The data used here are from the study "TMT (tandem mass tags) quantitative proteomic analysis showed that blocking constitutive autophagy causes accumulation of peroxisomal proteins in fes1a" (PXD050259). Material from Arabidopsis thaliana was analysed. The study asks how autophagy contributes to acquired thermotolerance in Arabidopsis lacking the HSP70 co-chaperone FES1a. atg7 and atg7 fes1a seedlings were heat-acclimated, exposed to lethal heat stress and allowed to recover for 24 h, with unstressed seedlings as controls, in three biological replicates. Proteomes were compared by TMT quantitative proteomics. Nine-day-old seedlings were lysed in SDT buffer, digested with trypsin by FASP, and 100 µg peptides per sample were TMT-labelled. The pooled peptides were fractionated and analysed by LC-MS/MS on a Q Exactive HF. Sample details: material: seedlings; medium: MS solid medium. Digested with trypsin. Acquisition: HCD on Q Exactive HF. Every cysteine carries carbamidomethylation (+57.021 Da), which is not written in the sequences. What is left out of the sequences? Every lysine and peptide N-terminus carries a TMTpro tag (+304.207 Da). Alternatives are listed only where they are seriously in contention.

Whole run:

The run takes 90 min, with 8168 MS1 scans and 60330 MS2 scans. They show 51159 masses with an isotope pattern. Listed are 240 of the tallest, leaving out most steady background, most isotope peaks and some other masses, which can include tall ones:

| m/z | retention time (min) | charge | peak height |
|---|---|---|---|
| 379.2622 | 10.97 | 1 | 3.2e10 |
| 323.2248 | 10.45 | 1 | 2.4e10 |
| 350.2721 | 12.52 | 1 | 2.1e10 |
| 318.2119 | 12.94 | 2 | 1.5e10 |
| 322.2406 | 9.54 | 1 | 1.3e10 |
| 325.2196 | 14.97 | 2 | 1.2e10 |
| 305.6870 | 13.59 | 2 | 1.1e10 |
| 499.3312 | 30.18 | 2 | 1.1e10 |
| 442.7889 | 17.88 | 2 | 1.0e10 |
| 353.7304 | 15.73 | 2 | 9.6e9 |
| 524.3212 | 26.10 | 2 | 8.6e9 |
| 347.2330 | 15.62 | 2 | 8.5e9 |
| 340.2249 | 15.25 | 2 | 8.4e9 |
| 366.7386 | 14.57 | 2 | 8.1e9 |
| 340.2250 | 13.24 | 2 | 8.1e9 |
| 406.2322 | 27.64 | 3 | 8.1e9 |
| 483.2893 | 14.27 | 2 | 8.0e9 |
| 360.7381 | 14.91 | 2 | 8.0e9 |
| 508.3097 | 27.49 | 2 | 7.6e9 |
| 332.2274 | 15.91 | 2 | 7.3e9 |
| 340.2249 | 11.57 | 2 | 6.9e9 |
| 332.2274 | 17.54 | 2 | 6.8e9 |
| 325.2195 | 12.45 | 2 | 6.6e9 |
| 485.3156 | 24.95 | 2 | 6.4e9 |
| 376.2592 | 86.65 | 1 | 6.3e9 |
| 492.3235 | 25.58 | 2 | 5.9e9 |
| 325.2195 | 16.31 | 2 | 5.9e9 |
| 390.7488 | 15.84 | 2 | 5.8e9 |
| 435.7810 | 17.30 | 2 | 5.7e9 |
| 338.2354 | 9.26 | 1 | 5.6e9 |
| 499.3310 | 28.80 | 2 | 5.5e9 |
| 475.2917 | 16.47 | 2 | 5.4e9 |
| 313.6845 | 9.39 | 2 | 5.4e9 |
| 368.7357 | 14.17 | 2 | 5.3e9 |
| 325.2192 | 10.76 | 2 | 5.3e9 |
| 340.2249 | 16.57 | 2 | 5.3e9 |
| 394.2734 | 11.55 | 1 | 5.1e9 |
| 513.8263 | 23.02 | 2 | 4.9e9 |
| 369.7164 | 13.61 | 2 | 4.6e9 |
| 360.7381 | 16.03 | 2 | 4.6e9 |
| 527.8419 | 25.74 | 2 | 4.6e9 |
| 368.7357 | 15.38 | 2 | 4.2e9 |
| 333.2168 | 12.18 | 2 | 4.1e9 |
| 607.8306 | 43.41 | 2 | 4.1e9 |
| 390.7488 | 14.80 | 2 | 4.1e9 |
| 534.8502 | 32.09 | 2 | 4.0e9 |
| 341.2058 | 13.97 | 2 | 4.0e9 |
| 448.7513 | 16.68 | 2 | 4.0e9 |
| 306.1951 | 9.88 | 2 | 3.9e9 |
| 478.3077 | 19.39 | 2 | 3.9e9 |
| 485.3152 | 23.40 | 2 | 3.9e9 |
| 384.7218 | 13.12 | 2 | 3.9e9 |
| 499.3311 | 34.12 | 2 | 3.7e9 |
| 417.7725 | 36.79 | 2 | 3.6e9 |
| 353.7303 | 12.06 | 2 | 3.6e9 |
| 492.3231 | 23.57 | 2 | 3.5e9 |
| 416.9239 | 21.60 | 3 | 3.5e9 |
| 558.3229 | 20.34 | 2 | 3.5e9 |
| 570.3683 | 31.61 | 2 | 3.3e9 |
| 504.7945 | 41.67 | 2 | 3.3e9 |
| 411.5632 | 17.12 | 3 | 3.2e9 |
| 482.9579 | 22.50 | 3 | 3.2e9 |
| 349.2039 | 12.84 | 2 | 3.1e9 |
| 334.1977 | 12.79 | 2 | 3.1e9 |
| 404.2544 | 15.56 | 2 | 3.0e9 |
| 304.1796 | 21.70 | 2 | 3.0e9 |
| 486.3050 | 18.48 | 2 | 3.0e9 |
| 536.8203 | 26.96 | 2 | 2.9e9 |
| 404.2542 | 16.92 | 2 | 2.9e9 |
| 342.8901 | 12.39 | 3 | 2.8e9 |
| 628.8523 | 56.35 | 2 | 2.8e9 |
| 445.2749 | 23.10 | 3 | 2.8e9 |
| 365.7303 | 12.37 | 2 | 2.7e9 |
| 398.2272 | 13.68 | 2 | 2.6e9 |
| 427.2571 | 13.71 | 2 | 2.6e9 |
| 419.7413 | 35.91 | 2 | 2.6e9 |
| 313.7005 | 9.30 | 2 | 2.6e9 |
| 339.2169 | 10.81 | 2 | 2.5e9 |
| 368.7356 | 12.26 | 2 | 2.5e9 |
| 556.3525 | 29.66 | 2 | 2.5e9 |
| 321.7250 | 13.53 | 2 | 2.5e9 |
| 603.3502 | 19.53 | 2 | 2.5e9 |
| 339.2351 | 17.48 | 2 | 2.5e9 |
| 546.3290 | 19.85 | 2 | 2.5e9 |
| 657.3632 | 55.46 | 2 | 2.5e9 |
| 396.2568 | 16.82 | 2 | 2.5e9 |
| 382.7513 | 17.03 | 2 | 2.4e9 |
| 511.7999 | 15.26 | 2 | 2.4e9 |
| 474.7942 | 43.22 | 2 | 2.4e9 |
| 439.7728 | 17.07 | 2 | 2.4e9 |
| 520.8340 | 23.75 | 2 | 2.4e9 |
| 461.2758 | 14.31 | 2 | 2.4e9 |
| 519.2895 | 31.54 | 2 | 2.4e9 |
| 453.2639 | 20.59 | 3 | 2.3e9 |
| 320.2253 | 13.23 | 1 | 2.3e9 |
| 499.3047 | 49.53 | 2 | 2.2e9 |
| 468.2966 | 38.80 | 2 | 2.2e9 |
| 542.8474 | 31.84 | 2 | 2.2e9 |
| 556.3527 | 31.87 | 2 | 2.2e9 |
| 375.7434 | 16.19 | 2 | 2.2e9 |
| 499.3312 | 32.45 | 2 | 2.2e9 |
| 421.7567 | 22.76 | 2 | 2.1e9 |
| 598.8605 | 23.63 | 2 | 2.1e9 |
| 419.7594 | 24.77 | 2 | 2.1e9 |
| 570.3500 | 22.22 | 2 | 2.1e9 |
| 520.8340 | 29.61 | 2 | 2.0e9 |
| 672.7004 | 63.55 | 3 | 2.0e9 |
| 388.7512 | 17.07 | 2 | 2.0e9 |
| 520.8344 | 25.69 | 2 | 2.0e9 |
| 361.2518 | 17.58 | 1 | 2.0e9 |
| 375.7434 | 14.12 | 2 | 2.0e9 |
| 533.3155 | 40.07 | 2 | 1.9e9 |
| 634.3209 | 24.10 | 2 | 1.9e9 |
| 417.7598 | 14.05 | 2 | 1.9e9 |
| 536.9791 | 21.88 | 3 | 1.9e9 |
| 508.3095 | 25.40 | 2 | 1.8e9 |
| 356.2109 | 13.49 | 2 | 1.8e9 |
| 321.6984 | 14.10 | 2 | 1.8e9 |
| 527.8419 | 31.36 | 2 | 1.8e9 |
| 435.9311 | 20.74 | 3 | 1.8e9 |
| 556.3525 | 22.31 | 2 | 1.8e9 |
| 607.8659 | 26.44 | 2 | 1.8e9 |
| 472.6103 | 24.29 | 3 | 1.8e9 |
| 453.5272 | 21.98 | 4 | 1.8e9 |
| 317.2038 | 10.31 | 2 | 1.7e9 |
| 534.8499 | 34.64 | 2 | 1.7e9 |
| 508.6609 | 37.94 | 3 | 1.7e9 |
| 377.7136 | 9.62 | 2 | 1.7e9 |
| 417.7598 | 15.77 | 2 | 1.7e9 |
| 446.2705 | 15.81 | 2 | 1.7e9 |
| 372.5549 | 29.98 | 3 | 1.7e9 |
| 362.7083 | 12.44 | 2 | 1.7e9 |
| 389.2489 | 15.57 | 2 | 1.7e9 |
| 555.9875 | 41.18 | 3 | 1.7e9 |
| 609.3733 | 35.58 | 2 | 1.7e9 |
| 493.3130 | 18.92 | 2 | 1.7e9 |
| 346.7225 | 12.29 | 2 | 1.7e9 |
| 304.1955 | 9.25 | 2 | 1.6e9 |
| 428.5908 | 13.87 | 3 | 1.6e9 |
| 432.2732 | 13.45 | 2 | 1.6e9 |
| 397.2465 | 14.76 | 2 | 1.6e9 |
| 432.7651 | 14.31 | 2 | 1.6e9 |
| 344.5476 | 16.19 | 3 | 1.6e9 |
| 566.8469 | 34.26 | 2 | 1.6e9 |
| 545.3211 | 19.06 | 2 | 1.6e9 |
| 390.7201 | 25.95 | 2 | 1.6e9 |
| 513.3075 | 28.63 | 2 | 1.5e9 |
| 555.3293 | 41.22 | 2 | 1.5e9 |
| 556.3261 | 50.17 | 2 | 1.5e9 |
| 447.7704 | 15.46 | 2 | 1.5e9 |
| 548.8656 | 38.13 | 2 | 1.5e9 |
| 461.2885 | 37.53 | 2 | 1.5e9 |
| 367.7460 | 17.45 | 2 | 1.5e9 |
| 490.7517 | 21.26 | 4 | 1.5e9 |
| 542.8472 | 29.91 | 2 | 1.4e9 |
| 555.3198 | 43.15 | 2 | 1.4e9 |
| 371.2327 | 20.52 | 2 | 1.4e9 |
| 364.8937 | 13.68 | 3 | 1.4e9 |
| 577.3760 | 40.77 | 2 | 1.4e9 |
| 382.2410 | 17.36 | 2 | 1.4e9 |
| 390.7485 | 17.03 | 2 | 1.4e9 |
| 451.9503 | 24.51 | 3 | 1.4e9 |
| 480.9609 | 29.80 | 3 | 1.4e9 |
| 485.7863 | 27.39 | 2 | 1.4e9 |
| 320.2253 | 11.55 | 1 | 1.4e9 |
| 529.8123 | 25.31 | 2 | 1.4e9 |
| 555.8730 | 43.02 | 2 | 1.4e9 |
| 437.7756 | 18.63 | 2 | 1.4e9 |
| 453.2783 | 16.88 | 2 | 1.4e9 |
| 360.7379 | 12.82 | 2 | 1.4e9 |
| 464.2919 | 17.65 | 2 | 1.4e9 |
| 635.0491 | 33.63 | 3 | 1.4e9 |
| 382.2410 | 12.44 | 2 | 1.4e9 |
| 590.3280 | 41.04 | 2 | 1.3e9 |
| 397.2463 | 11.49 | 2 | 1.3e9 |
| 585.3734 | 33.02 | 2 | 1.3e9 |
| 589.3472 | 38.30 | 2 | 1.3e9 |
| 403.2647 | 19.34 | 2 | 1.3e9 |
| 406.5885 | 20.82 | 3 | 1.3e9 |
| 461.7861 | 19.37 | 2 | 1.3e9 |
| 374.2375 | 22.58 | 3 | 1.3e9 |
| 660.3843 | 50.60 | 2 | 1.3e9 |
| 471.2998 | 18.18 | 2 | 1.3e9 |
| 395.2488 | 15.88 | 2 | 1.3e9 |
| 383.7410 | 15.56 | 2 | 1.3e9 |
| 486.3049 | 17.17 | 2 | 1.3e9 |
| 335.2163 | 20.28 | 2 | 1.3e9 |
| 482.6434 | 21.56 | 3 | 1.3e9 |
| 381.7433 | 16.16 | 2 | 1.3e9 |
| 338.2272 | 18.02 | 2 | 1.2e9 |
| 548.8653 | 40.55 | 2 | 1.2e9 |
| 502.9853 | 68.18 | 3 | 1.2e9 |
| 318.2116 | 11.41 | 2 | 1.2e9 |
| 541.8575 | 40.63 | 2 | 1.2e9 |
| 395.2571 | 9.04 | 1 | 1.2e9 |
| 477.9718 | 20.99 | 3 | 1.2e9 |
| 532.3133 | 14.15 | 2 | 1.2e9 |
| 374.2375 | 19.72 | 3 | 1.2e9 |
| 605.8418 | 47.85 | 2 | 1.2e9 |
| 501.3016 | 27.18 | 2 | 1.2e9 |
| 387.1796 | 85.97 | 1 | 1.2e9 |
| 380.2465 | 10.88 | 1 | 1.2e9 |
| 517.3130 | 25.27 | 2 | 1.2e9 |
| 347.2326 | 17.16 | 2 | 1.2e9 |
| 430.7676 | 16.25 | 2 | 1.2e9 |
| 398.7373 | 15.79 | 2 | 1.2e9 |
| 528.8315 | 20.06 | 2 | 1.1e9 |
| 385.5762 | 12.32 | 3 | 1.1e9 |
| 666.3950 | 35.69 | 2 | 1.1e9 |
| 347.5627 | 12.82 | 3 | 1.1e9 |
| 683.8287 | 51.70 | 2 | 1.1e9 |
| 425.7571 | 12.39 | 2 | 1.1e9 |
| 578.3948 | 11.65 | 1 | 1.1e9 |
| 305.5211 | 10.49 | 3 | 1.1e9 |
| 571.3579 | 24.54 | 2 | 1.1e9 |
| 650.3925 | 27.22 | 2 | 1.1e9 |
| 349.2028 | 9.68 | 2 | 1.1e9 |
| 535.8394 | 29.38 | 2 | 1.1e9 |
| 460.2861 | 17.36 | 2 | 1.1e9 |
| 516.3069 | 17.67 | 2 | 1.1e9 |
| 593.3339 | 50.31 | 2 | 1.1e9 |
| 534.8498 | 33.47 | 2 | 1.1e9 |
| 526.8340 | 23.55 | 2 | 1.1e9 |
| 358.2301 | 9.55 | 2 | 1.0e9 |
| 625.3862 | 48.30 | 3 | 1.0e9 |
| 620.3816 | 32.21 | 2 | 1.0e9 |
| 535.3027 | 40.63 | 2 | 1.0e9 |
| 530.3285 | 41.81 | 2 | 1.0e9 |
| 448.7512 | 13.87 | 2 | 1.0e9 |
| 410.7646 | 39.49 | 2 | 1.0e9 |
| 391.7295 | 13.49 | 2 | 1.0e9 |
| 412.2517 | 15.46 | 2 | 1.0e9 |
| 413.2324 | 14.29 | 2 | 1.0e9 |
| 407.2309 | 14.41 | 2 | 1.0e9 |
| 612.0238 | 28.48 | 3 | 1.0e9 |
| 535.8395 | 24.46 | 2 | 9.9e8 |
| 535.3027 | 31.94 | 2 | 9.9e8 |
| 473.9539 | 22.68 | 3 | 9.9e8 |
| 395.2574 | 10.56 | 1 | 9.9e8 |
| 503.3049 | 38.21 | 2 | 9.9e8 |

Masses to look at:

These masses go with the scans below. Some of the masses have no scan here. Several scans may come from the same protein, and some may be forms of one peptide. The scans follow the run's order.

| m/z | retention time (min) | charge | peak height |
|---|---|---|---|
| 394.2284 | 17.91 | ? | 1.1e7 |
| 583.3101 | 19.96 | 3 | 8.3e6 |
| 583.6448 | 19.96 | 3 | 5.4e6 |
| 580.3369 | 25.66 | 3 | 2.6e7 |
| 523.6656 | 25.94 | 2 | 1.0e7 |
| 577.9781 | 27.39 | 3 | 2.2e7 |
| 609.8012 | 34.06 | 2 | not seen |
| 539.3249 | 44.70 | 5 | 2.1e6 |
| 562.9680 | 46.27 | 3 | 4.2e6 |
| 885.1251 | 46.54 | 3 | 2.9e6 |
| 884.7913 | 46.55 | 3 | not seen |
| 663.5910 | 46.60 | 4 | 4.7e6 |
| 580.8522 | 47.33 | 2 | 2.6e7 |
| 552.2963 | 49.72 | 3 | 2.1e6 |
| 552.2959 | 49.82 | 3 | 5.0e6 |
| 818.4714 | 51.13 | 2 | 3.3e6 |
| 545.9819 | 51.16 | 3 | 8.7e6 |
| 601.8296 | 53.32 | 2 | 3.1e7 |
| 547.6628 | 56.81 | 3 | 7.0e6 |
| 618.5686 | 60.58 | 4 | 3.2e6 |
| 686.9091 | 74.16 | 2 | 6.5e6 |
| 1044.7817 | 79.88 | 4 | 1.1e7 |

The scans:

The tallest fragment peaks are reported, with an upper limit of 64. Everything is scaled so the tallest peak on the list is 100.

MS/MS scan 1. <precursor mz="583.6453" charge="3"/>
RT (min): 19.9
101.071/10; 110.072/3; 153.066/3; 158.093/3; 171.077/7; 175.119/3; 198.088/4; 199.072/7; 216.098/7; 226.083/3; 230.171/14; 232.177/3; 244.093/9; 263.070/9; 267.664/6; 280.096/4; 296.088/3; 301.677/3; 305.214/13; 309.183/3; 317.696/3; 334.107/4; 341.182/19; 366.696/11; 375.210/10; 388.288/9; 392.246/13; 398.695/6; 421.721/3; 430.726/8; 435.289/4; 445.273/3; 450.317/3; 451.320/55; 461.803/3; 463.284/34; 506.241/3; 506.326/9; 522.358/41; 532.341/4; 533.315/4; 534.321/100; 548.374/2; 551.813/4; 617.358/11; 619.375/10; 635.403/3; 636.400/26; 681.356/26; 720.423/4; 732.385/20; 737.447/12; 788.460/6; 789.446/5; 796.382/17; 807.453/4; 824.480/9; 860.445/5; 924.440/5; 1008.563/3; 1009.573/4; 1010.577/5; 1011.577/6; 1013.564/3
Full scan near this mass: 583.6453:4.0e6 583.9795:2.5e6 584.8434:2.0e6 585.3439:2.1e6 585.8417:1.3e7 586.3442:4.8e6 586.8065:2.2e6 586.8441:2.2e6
Peak assignments:
451.320,y1 +K
522.358,y2 +A
636.400,y3 +N
737.447,y4 +T
824.480,y5 +S
392.246,b1 +S
463.284,b2 +A
534.321,b3 +A
681.356,b4 +M[Oxidation]
796.382,b5 +D
924.440,b6 +Q
619.375,y3-NH3
720.423,y4-NH3
807.453,y5-NH3
445.273,b2-H2O
617.358,b4-CH4SO
732.385,b5-CH4SO
860.445,b6-CH4SO
435.289,a2
506.326,a3
198.088,internal-QS-H2O
216.098,internal-QS
244.093,internal-DQ
263.070,internal-M[Oxidation]D
334.107,internal-AM[Oxidation]D
101.071,Q immonium
305.214,cleaved tag
Putative peptide: SAAM[Oxidation]DQSTNAK as its M+1 isotope (99%)
From: Translocase of chloroplast 159, chloroplastic (TOC159, O81283)

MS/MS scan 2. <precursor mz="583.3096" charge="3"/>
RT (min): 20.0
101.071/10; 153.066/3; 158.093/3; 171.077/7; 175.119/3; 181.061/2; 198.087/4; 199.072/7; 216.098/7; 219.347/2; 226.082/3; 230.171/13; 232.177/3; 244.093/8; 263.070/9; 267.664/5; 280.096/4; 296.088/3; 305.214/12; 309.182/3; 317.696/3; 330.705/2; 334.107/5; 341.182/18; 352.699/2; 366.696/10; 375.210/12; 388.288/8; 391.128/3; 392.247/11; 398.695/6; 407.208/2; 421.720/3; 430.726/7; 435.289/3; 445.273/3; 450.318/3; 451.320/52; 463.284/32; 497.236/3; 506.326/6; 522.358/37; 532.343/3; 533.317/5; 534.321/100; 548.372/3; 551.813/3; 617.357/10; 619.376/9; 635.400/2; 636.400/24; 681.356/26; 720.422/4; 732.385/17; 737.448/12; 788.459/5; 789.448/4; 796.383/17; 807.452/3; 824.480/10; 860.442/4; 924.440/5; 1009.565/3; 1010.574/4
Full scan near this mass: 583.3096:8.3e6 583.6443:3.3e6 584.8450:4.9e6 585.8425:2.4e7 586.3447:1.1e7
Peak assignments:
451.320,y1 +K
522.358,y2 +A
636.400,y3 +N
737.448,y4 +T
824.480,y5 +S
392.247,b1 +S
463.284,b2 +A
534.321,b3 +A
681.356,b4 +M[Oxidation]
796.383,b5 +D
924.440,b6 +Q
619.376,y3-NH3
720.422,y4-NH3
807.452,y5-NH3
445.273,b2-H2O
617.357,b4-CH4SO
732.385,b5-CH4SO
860.442,b6-CH4SO
435.289,a2
506.326,a3
198.087,internal-QS-H2O
216.098,internal-QS
244.093,internal-DQ
263.070,internal-M[Oxidation]D
334.107,internal-AM[Oxidation]D
391.128,internal-M[Oxidation]DQ
101.071,Q immonium
305.214,cleaved tag
Putative peptide: SAAM[Oxidation]DQSTNAK (99%)
From: Translocase of chloroplast 159, chloroplastic (TOC159, O81283)

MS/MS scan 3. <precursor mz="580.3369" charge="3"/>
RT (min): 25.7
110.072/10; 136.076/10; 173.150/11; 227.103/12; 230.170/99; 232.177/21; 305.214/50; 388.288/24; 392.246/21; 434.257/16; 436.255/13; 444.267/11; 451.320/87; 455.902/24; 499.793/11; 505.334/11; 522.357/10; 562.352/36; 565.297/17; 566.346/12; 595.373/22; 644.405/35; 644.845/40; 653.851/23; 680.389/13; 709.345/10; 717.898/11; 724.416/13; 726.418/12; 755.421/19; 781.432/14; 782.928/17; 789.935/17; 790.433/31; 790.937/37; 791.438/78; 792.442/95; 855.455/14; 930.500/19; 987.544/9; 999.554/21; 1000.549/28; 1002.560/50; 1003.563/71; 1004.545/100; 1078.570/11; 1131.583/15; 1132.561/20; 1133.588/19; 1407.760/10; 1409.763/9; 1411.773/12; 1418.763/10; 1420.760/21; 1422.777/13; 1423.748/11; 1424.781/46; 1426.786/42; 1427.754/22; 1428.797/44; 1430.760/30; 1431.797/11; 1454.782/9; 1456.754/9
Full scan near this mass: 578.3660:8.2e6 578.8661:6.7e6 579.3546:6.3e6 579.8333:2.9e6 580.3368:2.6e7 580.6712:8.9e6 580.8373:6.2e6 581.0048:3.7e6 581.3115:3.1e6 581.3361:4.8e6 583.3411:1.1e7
Peak assignments:
451.320,y1 +K
566.346,y2 +D
680.389,y3 +N
781.432,y4 +T
1078.570,y7 +PEA
392.246,b1 +S
505.334,b2 +I
444.267,b5++ +RPE
644.845,b9++
644.405,b3-NH3
305.214,cleaved tag
Putative peptide: SIRPEATNDK (99%)
From: Translocase of chloroplast 159, chloroplastic (TOC159, O81283)

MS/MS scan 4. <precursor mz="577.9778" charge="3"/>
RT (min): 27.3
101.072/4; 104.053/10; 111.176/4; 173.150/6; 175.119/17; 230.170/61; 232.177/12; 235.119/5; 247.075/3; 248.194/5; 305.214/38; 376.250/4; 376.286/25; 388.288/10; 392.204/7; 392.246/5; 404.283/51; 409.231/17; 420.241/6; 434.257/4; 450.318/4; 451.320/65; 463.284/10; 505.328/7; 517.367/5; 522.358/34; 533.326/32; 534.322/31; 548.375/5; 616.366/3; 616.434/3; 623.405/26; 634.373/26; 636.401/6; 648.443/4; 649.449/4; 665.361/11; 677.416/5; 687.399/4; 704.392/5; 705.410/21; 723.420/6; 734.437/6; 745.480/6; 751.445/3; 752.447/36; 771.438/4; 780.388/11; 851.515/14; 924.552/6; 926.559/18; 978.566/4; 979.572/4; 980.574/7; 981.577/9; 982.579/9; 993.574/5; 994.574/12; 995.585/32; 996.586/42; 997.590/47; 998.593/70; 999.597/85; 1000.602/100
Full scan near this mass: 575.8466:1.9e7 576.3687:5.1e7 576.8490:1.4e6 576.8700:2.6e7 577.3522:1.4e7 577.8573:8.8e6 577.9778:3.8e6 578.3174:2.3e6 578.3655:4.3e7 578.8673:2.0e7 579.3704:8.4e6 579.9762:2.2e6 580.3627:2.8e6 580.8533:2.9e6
Against scan 2, this peptide measures about 16.00 Da lighter. Shared peaks include scan 2's b1, b2, b3, y1, y2 and y3. Moved by the same mass: scan 2's b4 to 665.361, b5 to 780.388.
Peak assignments:
451.320,y1 +K
522.358,y2 +A
636.401,y3 +N
392.246,b1 +S
463.284,b2 +A
534.322,b3 +A
665.361,b4 +M
780.388,b5 +D
505.328,y2-NH3
101.072,Q immonium
104.053,M immonium
305.214,cleaved tag
Putative peptide: SAAMDQSTNAK (99%)
From: Translocase of chloroplast 159, chloroplastic (TOC159, O81283)

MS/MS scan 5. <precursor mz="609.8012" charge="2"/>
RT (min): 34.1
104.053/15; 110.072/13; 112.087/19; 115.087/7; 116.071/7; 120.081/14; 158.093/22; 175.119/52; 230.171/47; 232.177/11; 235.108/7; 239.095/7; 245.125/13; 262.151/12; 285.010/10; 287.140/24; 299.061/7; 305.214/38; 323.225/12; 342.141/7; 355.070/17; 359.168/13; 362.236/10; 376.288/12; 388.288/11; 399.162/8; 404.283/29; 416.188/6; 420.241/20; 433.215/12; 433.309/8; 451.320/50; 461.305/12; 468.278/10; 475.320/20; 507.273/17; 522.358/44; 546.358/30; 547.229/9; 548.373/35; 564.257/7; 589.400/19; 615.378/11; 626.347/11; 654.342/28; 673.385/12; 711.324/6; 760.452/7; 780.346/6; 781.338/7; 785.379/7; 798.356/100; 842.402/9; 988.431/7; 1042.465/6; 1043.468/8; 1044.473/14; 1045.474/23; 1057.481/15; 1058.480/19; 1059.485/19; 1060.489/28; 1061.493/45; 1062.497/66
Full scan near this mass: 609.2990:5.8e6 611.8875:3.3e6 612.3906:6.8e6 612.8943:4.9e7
Peak assignments:
175.119,y1 +R
262.151,y2 +S
433.215,y4 +GN
564.257,y5 +M
711.324,y6 +F
798.356,y7 +S
420.241,b1 +D
507.273,b2 +S
654.342,b3 +F
785.379,b4 +M
842.402,b5 +G
158.093,y1-NH3
245.125,y2-NH3
359.168,y3-NH3
416.188,y4-NH3
547.229,y5-NH3
780.346,y7-H2O
626.347,a3
104.053,M immonium
112.087,R-NH3 immonium
120.081,F immonium
305.214,cleaved tag
Putative peptide: DSFMGNSR as its M+1 isotope (99%)
From: Kinesin-like protein KIN-13B (KIN13B, Q940Y8)

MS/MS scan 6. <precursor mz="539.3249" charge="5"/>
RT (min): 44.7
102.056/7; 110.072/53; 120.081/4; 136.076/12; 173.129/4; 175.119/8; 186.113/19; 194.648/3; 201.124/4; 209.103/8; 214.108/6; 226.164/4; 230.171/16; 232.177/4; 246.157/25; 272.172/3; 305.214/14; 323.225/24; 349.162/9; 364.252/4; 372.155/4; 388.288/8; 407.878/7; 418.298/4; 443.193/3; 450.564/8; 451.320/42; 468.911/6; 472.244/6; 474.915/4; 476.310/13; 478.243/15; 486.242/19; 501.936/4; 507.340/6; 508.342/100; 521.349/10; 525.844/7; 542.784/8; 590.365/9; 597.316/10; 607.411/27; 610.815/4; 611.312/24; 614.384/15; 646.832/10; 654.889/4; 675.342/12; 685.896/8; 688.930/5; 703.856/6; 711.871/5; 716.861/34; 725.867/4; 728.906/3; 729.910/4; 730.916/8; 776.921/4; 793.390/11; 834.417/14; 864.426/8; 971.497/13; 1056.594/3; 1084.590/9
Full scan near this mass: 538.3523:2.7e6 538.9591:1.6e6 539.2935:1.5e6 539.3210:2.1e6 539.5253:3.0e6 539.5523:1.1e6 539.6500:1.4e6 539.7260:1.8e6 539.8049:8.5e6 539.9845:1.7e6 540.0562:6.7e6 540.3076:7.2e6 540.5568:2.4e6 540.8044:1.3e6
Peak assignments:
451.320,y1 +K
226.164,y1++
521.349,y4++ +GTK
476.310,b3++ +VKD
525.844,b4++ +V
590.365,b5++ +E
654.889,b6++ +E
776.921,b8++ +ED
102.056,E immonium
305.214,cleaved tag
Putative peptide: VKDVEEEDVGTKK (90%)
From: Translocase of chloroplast 159, chloroplastic (TOC159, O81283)

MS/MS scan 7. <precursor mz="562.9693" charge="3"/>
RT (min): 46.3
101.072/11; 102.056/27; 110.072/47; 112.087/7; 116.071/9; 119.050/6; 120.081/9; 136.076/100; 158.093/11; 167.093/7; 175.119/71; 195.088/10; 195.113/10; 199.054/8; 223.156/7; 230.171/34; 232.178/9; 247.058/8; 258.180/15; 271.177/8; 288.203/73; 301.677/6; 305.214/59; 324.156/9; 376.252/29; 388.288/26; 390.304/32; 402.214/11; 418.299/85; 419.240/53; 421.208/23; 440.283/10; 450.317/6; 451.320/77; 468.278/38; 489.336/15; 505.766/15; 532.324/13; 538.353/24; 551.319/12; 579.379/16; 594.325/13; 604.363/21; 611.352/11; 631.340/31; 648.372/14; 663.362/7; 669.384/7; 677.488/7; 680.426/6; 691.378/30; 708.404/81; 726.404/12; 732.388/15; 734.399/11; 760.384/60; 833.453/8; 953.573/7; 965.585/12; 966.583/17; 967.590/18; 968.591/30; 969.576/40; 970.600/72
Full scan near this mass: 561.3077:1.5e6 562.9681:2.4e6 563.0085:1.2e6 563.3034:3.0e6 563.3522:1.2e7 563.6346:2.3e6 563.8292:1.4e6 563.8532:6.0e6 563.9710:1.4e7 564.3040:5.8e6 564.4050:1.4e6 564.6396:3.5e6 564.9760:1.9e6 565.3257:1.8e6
Peak assignments:
175.119,y1 +R
419.240,y3 +PF
532.324,y4 +I
669.384,y5 +H
726.404,y6 +G
376.252,b1 +A
489.336,b2 +L
604.363,b3 +D
158.093,y1-NH3
402.214,y3-NH3
101.072,Q immonium
110.072,H immonium
112.087,R-NH3 immonium
120.081,F immonium
305.214,cleaved tag
Putative peptide: ALDNDQGHIPFR (99%)
From: Kinesin-like protein KIN-13B (KIN13B, Q940Y8)

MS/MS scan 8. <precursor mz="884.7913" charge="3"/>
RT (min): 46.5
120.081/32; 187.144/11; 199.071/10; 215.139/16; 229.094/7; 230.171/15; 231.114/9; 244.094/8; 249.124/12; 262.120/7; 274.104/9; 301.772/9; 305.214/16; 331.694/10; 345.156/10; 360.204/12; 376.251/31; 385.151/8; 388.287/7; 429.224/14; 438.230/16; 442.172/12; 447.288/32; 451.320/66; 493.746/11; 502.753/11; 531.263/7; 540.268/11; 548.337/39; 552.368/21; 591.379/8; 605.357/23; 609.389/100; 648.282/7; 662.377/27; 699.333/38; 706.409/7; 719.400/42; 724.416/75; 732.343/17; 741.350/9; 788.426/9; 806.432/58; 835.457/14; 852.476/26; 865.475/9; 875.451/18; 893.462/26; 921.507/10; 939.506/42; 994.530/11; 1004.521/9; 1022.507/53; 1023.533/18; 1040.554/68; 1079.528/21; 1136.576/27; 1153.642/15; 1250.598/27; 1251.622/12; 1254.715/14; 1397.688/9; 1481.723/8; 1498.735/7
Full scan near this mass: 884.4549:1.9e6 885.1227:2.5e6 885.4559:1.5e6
Peak assignments:
451.320,y1 +K
552.368,y2 +T
609.389,y3 +G
724.416,y4 +D
852.476,y5 +Q
939.506,y6 +S
1040.554,y7 +T
1153.642,y8 +I
376.251,b1 +A
447.288,b2 +A
548.337,b3 +T
605.357,b4 +G
662.377,b5 +G
719.400,b6 +G
806.432,b7 +S
893.462,b8 +S
1022.507,b9 +E
1079.528,b10 +G
1250.598,b12 +GN
591.379,y3-H2O
706.409,y4-H2O
1023.533,y7-NH3
788.426,b7-H2O
875.451,b8-H2O
865.475,a8
187.144,internal-TI-CO
215.139,internal-TI
229.094,internal-GGN
231.114,internal-FT-H2O
244.094,internal-QD
249.124,internal-FT
262.120,internal-NF
274.104,internal-SEG
120.081,F immonium
305.214,cleaved tag
Putative peptide: AATGGGSSEGGNFTITSQDGTK as its M+1 isotope (99%)
From: Translocase of chloroplast 159, chloroplastic (TOC159, O81283)

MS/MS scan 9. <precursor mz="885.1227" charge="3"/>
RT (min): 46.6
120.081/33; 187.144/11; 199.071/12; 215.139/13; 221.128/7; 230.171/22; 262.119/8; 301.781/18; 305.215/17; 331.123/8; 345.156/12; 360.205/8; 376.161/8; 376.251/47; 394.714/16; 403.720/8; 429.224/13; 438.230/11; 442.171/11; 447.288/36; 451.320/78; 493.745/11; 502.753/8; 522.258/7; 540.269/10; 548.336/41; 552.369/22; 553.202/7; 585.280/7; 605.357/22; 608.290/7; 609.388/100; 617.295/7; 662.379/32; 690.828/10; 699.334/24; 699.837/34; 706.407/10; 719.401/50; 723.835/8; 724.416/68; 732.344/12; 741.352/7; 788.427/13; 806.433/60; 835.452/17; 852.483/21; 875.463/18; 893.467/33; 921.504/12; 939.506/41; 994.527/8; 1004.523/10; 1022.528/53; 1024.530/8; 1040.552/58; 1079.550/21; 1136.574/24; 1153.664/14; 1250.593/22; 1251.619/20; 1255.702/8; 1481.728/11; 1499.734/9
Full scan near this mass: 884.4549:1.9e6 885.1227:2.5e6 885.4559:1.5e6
Peak assignments:
451.320,y1 +K
552.369,y2 +T
609.388,y3 +G
724.416,y4 +D
939.506,y6 +SQ
1040.552,y7 +T
376.251,b1 +A
447.288,b2 +A
548.336,b3 +T
605.357,b4 +G
662.379,b5 +G
719.401,b6 +G
806.433,b7 +S
893.467,b8 +S
1250.593,b12
706.407,y4-H2O
835.452,y5-NH3
921.504,y6-H2O
788.427,b7-H2O
875.463,b8-H2O
187.144,internal-TI-CO
215.139,internal-TI
262.119,internal-NF
331.123,internal-SQD
376.161,internal-GGNF
120.081,F immonium
305.215,cleaved tag
Putative peptide: AATGGGSSEGGNFTITSQDGTK as its M+2 isotope (99%)
From: Translocase of chloroplast 159, chloroplastic (TOC159, O81283)

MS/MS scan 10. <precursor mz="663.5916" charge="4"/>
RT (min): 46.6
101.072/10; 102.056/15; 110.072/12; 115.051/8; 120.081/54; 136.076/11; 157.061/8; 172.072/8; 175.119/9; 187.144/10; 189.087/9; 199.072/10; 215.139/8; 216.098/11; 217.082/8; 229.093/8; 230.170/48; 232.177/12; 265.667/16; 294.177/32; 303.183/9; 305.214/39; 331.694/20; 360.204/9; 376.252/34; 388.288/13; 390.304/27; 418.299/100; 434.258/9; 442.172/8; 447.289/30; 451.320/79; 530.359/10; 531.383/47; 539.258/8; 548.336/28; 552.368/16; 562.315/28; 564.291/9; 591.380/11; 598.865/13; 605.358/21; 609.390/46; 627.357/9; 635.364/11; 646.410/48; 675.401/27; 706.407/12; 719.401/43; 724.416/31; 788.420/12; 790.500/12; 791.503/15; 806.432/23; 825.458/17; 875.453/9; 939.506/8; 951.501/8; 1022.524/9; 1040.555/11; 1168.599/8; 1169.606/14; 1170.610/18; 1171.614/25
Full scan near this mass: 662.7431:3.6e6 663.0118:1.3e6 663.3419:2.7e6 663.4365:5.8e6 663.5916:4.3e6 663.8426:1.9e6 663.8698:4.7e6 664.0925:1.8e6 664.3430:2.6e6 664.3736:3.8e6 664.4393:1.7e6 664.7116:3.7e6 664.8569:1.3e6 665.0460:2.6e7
Peak assignments:
451.320,y1 +K
552.368,y2 +T
609.390,y3 +G
724.416,y4 +D
939.506,y6 +SQ
1040.555,y7 +T
376.252,b1 +A
447.289,b2 +A
548.336,b3 +T
605.358,b4 +G
719.401,b6 +GG
806.432,b7 +S
591.380,y3-H2O
706.407,y4-H2O
788.420,b7-H2O
875.453,b8-H2O
172.072,internal-GGG
216.098,internal-TGG
229.093,internal-GGN
101.072,Q immonium
102.056,E immonium
120.081,F immonium
305.214,cleaved tag
Putative peptide: AATGGGSSEGGNFTITSQDGTK (99%)
From: Translocase of chloroplast 159, chloroplastic (TOC159, O81283)

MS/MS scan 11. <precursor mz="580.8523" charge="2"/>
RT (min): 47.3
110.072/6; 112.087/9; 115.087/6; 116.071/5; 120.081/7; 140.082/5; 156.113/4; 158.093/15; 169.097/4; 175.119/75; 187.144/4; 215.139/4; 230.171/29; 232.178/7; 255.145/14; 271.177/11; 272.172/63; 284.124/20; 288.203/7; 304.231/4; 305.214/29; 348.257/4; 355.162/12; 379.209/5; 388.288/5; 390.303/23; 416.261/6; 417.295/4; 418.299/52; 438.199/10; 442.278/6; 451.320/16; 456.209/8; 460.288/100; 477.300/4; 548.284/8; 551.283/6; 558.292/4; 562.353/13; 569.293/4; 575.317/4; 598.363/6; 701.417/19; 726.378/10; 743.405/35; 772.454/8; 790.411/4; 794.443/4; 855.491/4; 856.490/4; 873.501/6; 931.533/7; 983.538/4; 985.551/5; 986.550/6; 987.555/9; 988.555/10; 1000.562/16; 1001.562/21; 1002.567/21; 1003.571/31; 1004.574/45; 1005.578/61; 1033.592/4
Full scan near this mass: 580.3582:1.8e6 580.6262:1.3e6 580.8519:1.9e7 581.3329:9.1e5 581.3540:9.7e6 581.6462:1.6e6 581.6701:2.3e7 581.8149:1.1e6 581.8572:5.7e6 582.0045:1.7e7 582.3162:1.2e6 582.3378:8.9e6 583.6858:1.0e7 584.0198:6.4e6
Peak assignments:
175.119,y1 +R
288.203,y2 +L
460.288,y4 +AT
575.317,y5 +D
743.405,y7 +PA
418.299,b1 +L
701.417,b4 +PAD
772.454,b5 +A
873.501,b6 +T
158.093,y1-NH3
271.177,y2-NH3
442.278,y4-H2O
558.292,y5-NH3
726.378,y7-NH3
855.491,b6-H2O
390.303,a1
284.124,internal-PAD
355.162,internal-PADA
456.209,internal-PADAT
569.293,internal-PADATL
112.087,R-NH3 immonium
305.214,cleaved tag
Putative peptide: LPADATLR (99%)
From: Ubiquinol oxidase 1a, mitochondrial (AOX1A, Q39219)

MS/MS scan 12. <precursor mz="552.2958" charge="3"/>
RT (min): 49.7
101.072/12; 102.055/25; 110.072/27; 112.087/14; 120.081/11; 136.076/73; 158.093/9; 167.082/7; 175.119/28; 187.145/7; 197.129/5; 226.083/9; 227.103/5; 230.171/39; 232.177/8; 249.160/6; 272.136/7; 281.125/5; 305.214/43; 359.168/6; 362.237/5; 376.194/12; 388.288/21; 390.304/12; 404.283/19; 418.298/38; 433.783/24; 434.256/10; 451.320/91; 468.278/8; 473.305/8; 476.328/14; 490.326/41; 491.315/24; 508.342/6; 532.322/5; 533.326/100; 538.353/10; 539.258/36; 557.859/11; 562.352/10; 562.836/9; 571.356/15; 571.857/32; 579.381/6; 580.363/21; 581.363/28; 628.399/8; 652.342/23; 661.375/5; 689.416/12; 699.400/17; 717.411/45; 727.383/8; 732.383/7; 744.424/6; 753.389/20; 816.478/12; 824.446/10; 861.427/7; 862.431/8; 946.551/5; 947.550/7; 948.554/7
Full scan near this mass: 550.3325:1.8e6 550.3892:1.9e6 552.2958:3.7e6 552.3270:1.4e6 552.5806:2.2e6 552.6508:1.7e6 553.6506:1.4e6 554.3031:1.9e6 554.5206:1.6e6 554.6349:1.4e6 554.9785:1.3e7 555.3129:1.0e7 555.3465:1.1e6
Peak assignments:
175.119,y1 +R
376.194,y3 +SN
539.258,y4 +Y
652.342,y5 +L
753.389,y6 +T
418.298,b1 +L
533.326,b2 +D
717.411,b4 +PS
158.093,y1-NH3
272.136,y2-NH3
359.168,y3-NH3
699.400,b4-H2O
390.304,a1
689.416,a4
112.087,R-NH3 immonium
136.076,Y immonium
305.214,cleaved tag
Putative peptide: LDPSNATLYSNR (99%)
From: F20D22.4 protein (F20D22.4, O64488)

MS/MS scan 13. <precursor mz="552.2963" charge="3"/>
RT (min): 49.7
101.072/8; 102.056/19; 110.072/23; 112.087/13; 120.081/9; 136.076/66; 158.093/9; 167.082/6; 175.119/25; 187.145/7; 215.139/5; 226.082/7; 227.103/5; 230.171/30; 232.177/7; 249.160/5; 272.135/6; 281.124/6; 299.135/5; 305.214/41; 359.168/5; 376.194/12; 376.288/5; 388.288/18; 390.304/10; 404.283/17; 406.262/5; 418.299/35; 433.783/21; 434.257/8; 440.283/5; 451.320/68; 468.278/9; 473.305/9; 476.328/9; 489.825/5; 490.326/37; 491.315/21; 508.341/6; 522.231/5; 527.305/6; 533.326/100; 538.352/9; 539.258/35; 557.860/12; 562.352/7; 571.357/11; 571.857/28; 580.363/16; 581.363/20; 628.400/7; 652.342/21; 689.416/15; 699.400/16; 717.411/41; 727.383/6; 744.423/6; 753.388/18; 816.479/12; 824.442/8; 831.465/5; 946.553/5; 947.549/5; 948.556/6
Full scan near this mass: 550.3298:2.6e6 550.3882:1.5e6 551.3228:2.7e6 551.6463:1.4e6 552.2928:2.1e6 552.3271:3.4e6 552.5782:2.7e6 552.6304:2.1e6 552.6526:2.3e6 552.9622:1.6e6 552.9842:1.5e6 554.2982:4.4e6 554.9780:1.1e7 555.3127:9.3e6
The same precursor as scan 12 and at about the same time. The peaks in common include scan 12's b1, b2, b4, y1, y3, y4, y5 and y6.
Peak assignments:
175.119,y1 +R
376.194,y3 +SN
539.258,y4 +Y
652.342,y5 +L
753.388,y6 +T
418.299,b1 +L
533.326,b2 +D
717.411,b4 +PS
158.093,y1-NH3
272.135,y2-NH3
359.168,y3-NH3
522.231,y4-NH3
699.400,b4-H2O
390.304,a1
689.416,a4
187.145,internal-TL-CO
215.139,internal-TL
281.124,internal-PSN-H2O
299.135,internal-PSN
112.087,R-NH3 immonium
136.076,Y immonium
305.214,cleaved tag
Putative peptide: LDPSNATLYSNR (99%)
From: F20D22.4 protein (F20D22.4, O64488)

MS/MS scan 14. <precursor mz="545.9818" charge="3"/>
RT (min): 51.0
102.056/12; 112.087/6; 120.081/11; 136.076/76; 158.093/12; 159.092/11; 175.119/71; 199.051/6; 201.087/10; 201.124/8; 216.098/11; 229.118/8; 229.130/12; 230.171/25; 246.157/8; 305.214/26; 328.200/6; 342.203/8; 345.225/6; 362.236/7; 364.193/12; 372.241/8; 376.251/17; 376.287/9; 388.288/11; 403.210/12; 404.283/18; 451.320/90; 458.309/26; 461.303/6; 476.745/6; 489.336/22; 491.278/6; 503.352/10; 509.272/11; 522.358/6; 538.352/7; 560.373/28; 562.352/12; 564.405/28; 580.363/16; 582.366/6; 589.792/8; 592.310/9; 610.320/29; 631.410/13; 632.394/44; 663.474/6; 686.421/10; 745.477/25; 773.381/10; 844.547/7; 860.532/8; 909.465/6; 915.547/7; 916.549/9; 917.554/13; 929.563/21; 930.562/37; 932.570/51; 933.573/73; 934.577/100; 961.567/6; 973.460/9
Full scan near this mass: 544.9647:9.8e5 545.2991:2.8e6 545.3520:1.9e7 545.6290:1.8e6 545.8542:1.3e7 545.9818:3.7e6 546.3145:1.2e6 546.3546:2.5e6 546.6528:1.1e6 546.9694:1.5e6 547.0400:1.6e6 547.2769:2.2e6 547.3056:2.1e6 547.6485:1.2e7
Peak assignments:
451.320,y1 +K
564.405,y2 +I
663.474,y3 +V
362.236,b1 +G
509.272,b2 +M[Oxidation]
610.320,b3 +T
773.381,b4 +Y
973.460,b6 +AE
592.310,b3-H2O
909.465,b6-CH4SO
342.203,internal-EVI
102.056,E immonium
136.076,Y immonium
305.214,cleaved tag
Putative peptide: GM[Oxidation]TYAEVIK (99%)
From: Translocase of chloroplast 159, chloroplastic (TOC159, O81283)
Likely co-fragmented peptide: VVEIVAR (2+), giving y1 175.119, y2 246.157, y3 345.225, y4 458.309, b2 503.352, b3 632.394, y6 686.421, b4 745.477, b5 844.547

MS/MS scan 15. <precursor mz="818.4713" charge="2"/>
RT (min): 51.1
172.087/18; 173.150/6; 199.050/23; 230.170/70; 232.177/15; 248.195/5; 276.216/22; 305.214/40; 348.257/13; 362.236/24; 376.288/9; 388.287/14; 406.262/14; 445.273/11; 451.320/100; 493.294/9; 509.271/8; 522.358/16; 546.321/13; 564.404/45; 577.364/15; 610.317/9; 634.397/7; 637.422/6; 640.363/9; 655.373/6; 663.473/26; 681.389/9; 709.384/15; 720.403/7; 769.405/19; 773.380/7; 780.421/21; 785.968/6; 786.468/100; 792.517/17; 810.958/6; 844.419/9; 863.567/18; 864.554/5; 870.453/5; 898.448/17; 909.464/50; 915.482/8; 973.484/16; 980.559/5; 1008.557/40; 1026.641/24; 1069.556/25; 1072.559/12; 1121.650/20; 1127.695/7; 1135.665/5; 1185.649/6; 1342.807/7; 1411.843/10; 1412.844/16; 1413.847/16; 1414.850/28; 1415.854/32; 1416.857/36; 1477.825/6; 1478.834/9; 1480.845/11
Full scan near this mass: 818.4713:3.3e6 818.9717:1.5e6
Same neutral mass as scan 14, at another charge and at about the same time. The peaks in common include scan 14's b1, b2, b3, b4, y1, y2 and y3.
Peak assignments:
451.320,y1 +K
564.404,y2 +I
663.473,y3 +V
792.517,y4 +E
362.236,b1 +G
509.271,b2 +M[Oxidation]
610.317,b3 +T
773.380,b4 +Y
844.419,b5 +A
445.273,b2-CH4SO
546.321,b3-CH4SO
709.384,b4-CH4SO
780.421,b5-CH4SO
909.464,b6-CH4SO
786.468,precursor-CH4SO++
305.214,cleaved tag
Putative peptide: GM[Oxidation]TYAEVIK (99%)
From: Translocase of chloroplast 159, chloroplastic (TOC159, O81283)

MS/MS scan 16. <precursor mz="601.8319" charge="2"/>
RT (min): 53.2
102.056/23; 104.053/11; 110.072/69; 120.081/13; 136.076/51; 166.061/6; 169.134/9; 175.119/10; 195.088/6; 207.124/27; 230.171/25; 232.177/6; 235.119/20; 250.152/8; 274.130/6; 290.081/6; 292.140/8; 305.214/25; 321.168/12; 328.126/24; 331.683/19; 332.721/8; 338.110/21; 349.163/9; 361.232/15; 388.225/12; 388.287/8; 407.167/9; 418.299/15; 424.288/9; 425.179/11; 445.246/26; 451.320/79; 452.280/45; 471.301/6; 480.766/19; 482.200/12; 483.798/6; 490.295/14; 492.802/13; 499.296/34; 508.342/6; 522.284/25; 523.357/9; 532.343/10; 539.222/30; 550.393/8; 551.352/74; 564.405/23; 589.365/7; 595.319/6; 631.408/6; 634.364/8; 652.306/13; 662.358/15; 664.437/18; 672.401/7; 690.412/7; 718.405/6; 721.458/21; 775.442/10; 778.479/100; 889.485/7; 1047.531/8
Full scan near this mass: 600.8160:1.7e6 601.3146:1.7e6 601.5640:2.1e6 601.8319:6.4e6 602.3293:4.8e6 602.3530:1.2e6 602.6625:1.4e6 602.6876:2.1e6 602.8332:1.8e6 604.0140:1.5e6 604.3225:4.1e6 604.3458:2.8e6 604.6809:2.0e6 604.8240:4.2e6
Peak assignments: none
Putative peptide: unknown

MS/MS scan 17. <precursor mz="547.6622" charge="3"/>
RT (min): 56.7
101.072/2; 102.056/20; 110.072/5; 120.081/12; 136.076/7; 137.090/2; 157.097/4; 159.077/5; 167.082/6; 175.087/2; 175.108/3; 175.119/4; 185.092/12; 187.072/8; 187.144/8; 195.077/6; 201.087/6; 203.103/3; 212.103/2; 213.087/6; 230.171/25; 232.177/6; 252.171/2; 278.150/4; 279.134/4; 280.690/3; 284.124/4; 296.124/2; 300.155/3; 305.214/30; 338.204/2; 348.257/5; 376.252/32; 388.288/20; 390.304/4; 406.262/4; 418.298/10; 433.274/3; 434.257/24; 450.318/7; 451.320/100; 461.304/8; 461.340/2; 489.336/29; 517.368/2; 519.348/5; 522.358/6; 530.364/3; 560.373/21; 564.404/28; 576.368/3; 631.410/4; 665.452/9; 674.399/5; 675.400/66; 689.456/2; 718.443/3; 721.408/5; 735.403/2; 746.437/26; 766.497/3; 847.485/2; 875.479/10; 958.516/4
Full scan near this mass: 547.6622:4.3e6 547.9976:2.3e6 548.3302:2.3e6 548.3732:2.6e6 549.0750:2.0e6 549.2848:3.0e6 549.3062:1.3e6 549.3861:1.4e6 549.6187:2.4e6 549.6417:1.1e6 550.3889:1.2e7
Peak assignments:
451.320,y1 +K
564.404,y2 +I
665.452,y3 +T
766.497,y4 +T
376.252,b1 +A
489.336,b2 +L
560.373,b3 +A
675.400,b4 +D
746.437,b5 +A
875.479,b6 +E
958.516,b7-H2O
348.257,a1
461.340,a2
718.443,a5
847.485,a6
159.077,internal-AD-CO
175.108,internal-TT-CO
185.092,internal-TT-H2O
187.072,internal-AD
201.087,internal-AE
203.103,internal-TT
300.155,internal-LAD
102.056,E immonium
305.214,cleaved tag
Putative peptide: ALADAETTIK (99%)
From: F20D22.4 protein (F20D22.4, O64488)

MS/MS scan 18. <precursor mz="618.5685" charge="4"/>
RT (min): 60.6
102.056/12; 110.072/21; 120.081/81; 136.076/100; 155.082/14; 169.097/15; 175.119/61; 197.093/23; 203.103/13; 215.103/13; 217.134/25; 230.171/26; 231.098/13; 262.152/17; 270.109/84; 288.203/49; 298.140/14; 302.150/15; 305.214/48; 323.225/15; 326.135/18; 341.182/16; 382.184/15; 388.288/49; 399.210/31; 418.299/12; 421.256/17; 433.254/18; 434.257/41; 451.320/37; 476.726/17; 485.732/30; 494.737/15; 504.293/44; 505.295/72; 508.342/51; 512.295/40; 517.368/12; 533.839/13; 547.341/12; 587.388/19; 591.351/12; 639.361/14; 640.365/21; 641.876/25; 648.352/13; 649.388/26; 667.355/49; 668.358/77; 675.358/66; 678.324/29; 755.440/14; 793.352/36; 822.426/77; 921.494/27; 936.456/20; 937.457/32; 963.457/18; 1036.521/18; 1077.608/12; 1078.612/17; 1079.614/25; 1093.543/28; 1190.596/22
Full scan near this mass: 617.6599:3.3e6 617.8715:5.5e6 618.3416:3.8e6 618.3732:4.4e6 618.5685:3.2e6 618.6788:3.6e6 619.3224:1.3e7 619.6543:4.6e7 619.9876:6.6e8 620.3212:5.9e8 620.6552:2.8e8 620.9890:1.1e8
Peak assignments:
451.320,y1 +K
508.342,y2 +G
1077.608,y7
494.737,b7++
668.358,y10-NH3++
485.732,b7-H2O++
102.056,E immonium
110.072,H immonium
120.081,F immonium
305.214,cleaved tag
Putative peptide: HGEN[Deamidated]GSTMAGFDIQNVGK (50%)
From: Translocase of chloroplast 159, chloroplastic (TOC159, O81283), if the peptide is right

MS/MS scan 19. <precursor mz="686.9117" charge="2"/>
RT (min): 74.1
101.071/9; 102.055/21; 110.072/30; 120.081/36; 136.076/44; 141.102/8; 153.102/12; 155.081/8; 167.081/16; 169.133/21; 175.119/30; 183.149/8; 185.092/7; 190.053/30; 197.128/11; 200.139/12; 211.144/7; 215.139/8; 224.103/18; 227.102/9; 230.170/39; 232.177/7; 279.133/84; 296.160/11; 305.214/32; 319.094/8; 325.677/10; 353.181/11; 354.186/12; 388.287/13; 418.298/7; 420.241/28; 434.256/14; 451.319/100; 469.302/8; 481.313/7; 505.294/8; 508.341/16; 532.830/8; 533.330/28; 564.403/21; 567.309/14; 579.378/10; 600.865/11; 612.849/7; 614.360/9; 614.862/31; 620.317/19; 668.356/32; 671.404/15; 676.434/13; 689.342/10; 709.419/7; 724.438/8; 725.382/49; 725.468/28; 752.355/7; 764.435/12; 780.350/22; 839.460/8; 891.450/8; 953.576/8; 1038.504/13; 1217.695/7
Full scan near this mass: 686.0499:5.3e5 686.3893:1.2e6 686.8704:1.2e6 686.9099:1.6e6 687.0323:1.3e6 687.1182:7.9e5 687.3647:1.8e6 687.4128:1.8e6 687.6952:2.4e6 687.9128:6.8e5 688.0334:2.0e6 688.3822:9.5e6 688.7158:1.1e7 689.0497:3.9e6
Peak assignments:
175.119,y1 +R
725.468,y6
953.576,y8 +LN[Deamidated]
420.241,b1 +D
533.330,b2 +L
481.313,y4-NH3
305.214,cleaved tag
Putative peptide: DLN[Deamidated]NLPLLR (35%); IDFNAGK (5%)
From: Translocase of chloroplast 159, chloroplastic (TOC159, O81283), if the peptide is right

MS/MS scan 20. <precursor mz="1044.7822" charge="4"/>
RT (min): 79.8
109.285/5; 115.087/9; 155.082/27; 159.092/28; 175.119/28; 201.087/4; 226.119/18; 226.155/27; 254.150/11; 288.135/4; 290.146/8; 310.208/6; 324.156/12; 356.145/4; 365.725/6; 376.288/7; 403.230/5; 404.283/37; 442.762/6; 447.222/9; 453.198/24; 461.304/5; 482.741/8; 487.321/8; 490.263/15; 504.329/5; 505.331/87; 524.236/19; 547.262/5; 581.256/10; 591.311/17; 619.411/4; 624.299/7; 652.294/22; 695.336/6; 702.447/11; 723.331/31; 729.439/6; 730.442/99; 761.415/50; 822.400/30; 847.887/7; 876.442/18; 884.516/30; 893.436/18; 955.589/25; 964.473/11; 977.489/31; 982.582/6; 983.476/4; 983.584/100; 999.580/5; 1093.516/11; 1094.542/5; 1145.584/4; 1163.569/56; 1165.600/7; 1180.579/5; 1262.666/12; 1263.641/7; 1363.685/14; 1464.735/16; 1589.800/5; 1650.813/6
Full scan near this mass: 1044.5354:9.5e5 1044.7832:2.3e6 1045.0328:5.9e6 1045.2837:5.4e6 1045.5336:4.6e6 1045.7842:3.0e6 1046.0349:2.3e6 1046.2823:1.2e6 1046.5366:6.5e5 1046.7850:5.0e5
Peak assignments: none
Putative peptide: unassigned

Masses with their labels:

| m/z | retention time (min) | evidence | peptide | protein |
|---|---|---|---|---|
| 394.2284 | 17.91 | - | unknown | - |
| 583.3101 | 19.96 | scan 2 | SAAM[Oxidation]DQSTNAK | TOC159 |
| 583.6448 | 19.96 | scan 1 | SAAM[Oxidation]DQSTNAK as its M+1 isotope | TOC159 |
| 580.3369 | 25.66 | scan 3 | SIRPEATNDK | TOC159 |
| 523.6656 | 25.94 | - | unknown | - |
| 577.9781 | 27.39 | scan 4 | SAAMDQSTNAK | TOC159 |
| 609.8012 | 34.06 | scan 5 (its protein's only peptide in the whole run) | DSFMGNSR as its M+1 isotope | KIN13B (rests on one peptide) |
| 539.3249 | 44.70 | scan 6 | VKDVEEEDVGTKK | TOC159 |
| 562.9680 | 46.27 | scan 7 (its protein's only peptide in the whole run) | ALDNDQGHIPFR | KIN13B (rests on one peptide) |
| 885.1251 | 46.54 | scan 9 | AATGGGSSEGGNFTITSQDGTK as its M+2 isotope | TOC159 |
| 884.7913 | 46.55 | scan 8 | AATGGGSSEGGNFTITSQDGTK as its M+1 isotope | TOC159 |
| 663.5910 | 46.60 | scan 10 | AATGGGSSEGGNFTITSQDGTK | TOC159 |
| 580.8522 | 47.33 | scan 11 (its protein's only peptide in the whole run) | LPADATLR | AOX1A (rests on one peptide) |
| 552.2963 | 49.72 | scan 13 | LDPSNATLYSNR | F20D22.4 |
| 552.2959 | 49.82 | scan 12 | LDPSNATLYSNR | F20D22.4 |
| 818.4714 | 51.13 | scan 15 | GM[Oxidation]TYAEVIK | TOC159 |
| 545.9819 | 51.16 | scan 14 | GM[Oxidation]TYAEVIK | TOC159 |
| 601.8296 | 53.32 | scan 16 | unknown | - |
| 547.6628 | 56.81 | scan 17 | ALADAETTIK | F20D22.4 |
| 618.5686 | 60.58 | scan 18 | HGEN[Deamidated]GSTMAGFDIQNVGK (uncertain) | TOC159, if the peptide is right |
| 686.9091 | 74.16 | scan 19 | DLN[Deamidated]NLPLLR (only a guess) | TOC159, if the peptide is right |
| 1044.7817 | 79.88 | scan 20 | unknown | - |

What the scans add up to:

- Scans 1, 2, 3, 4, 6, 8, 9, 10, 14 and 15: 5 peptides of Translocase of chloroplast 159, chloroplastic (TOC159, O81283). These scans cover residues 180-192, 345-353, 712-733, 915-925 and 1490-1499 of its 1503 residues. Scans 18 and 19 may belong here too.
- Scans 5 and 7: 2 peptides of Kinesin-like protein KIN-13B (KIN13B, Q940Y8). These scans cover residues 434-445 and 455-462 of its 684 residues.
- Scans 12, 13 and 17: 2 peptides of F20D22.4 protein (F20D22.4, O64488). These scans cover residues 44-55 and 68-77 of its 358 residues.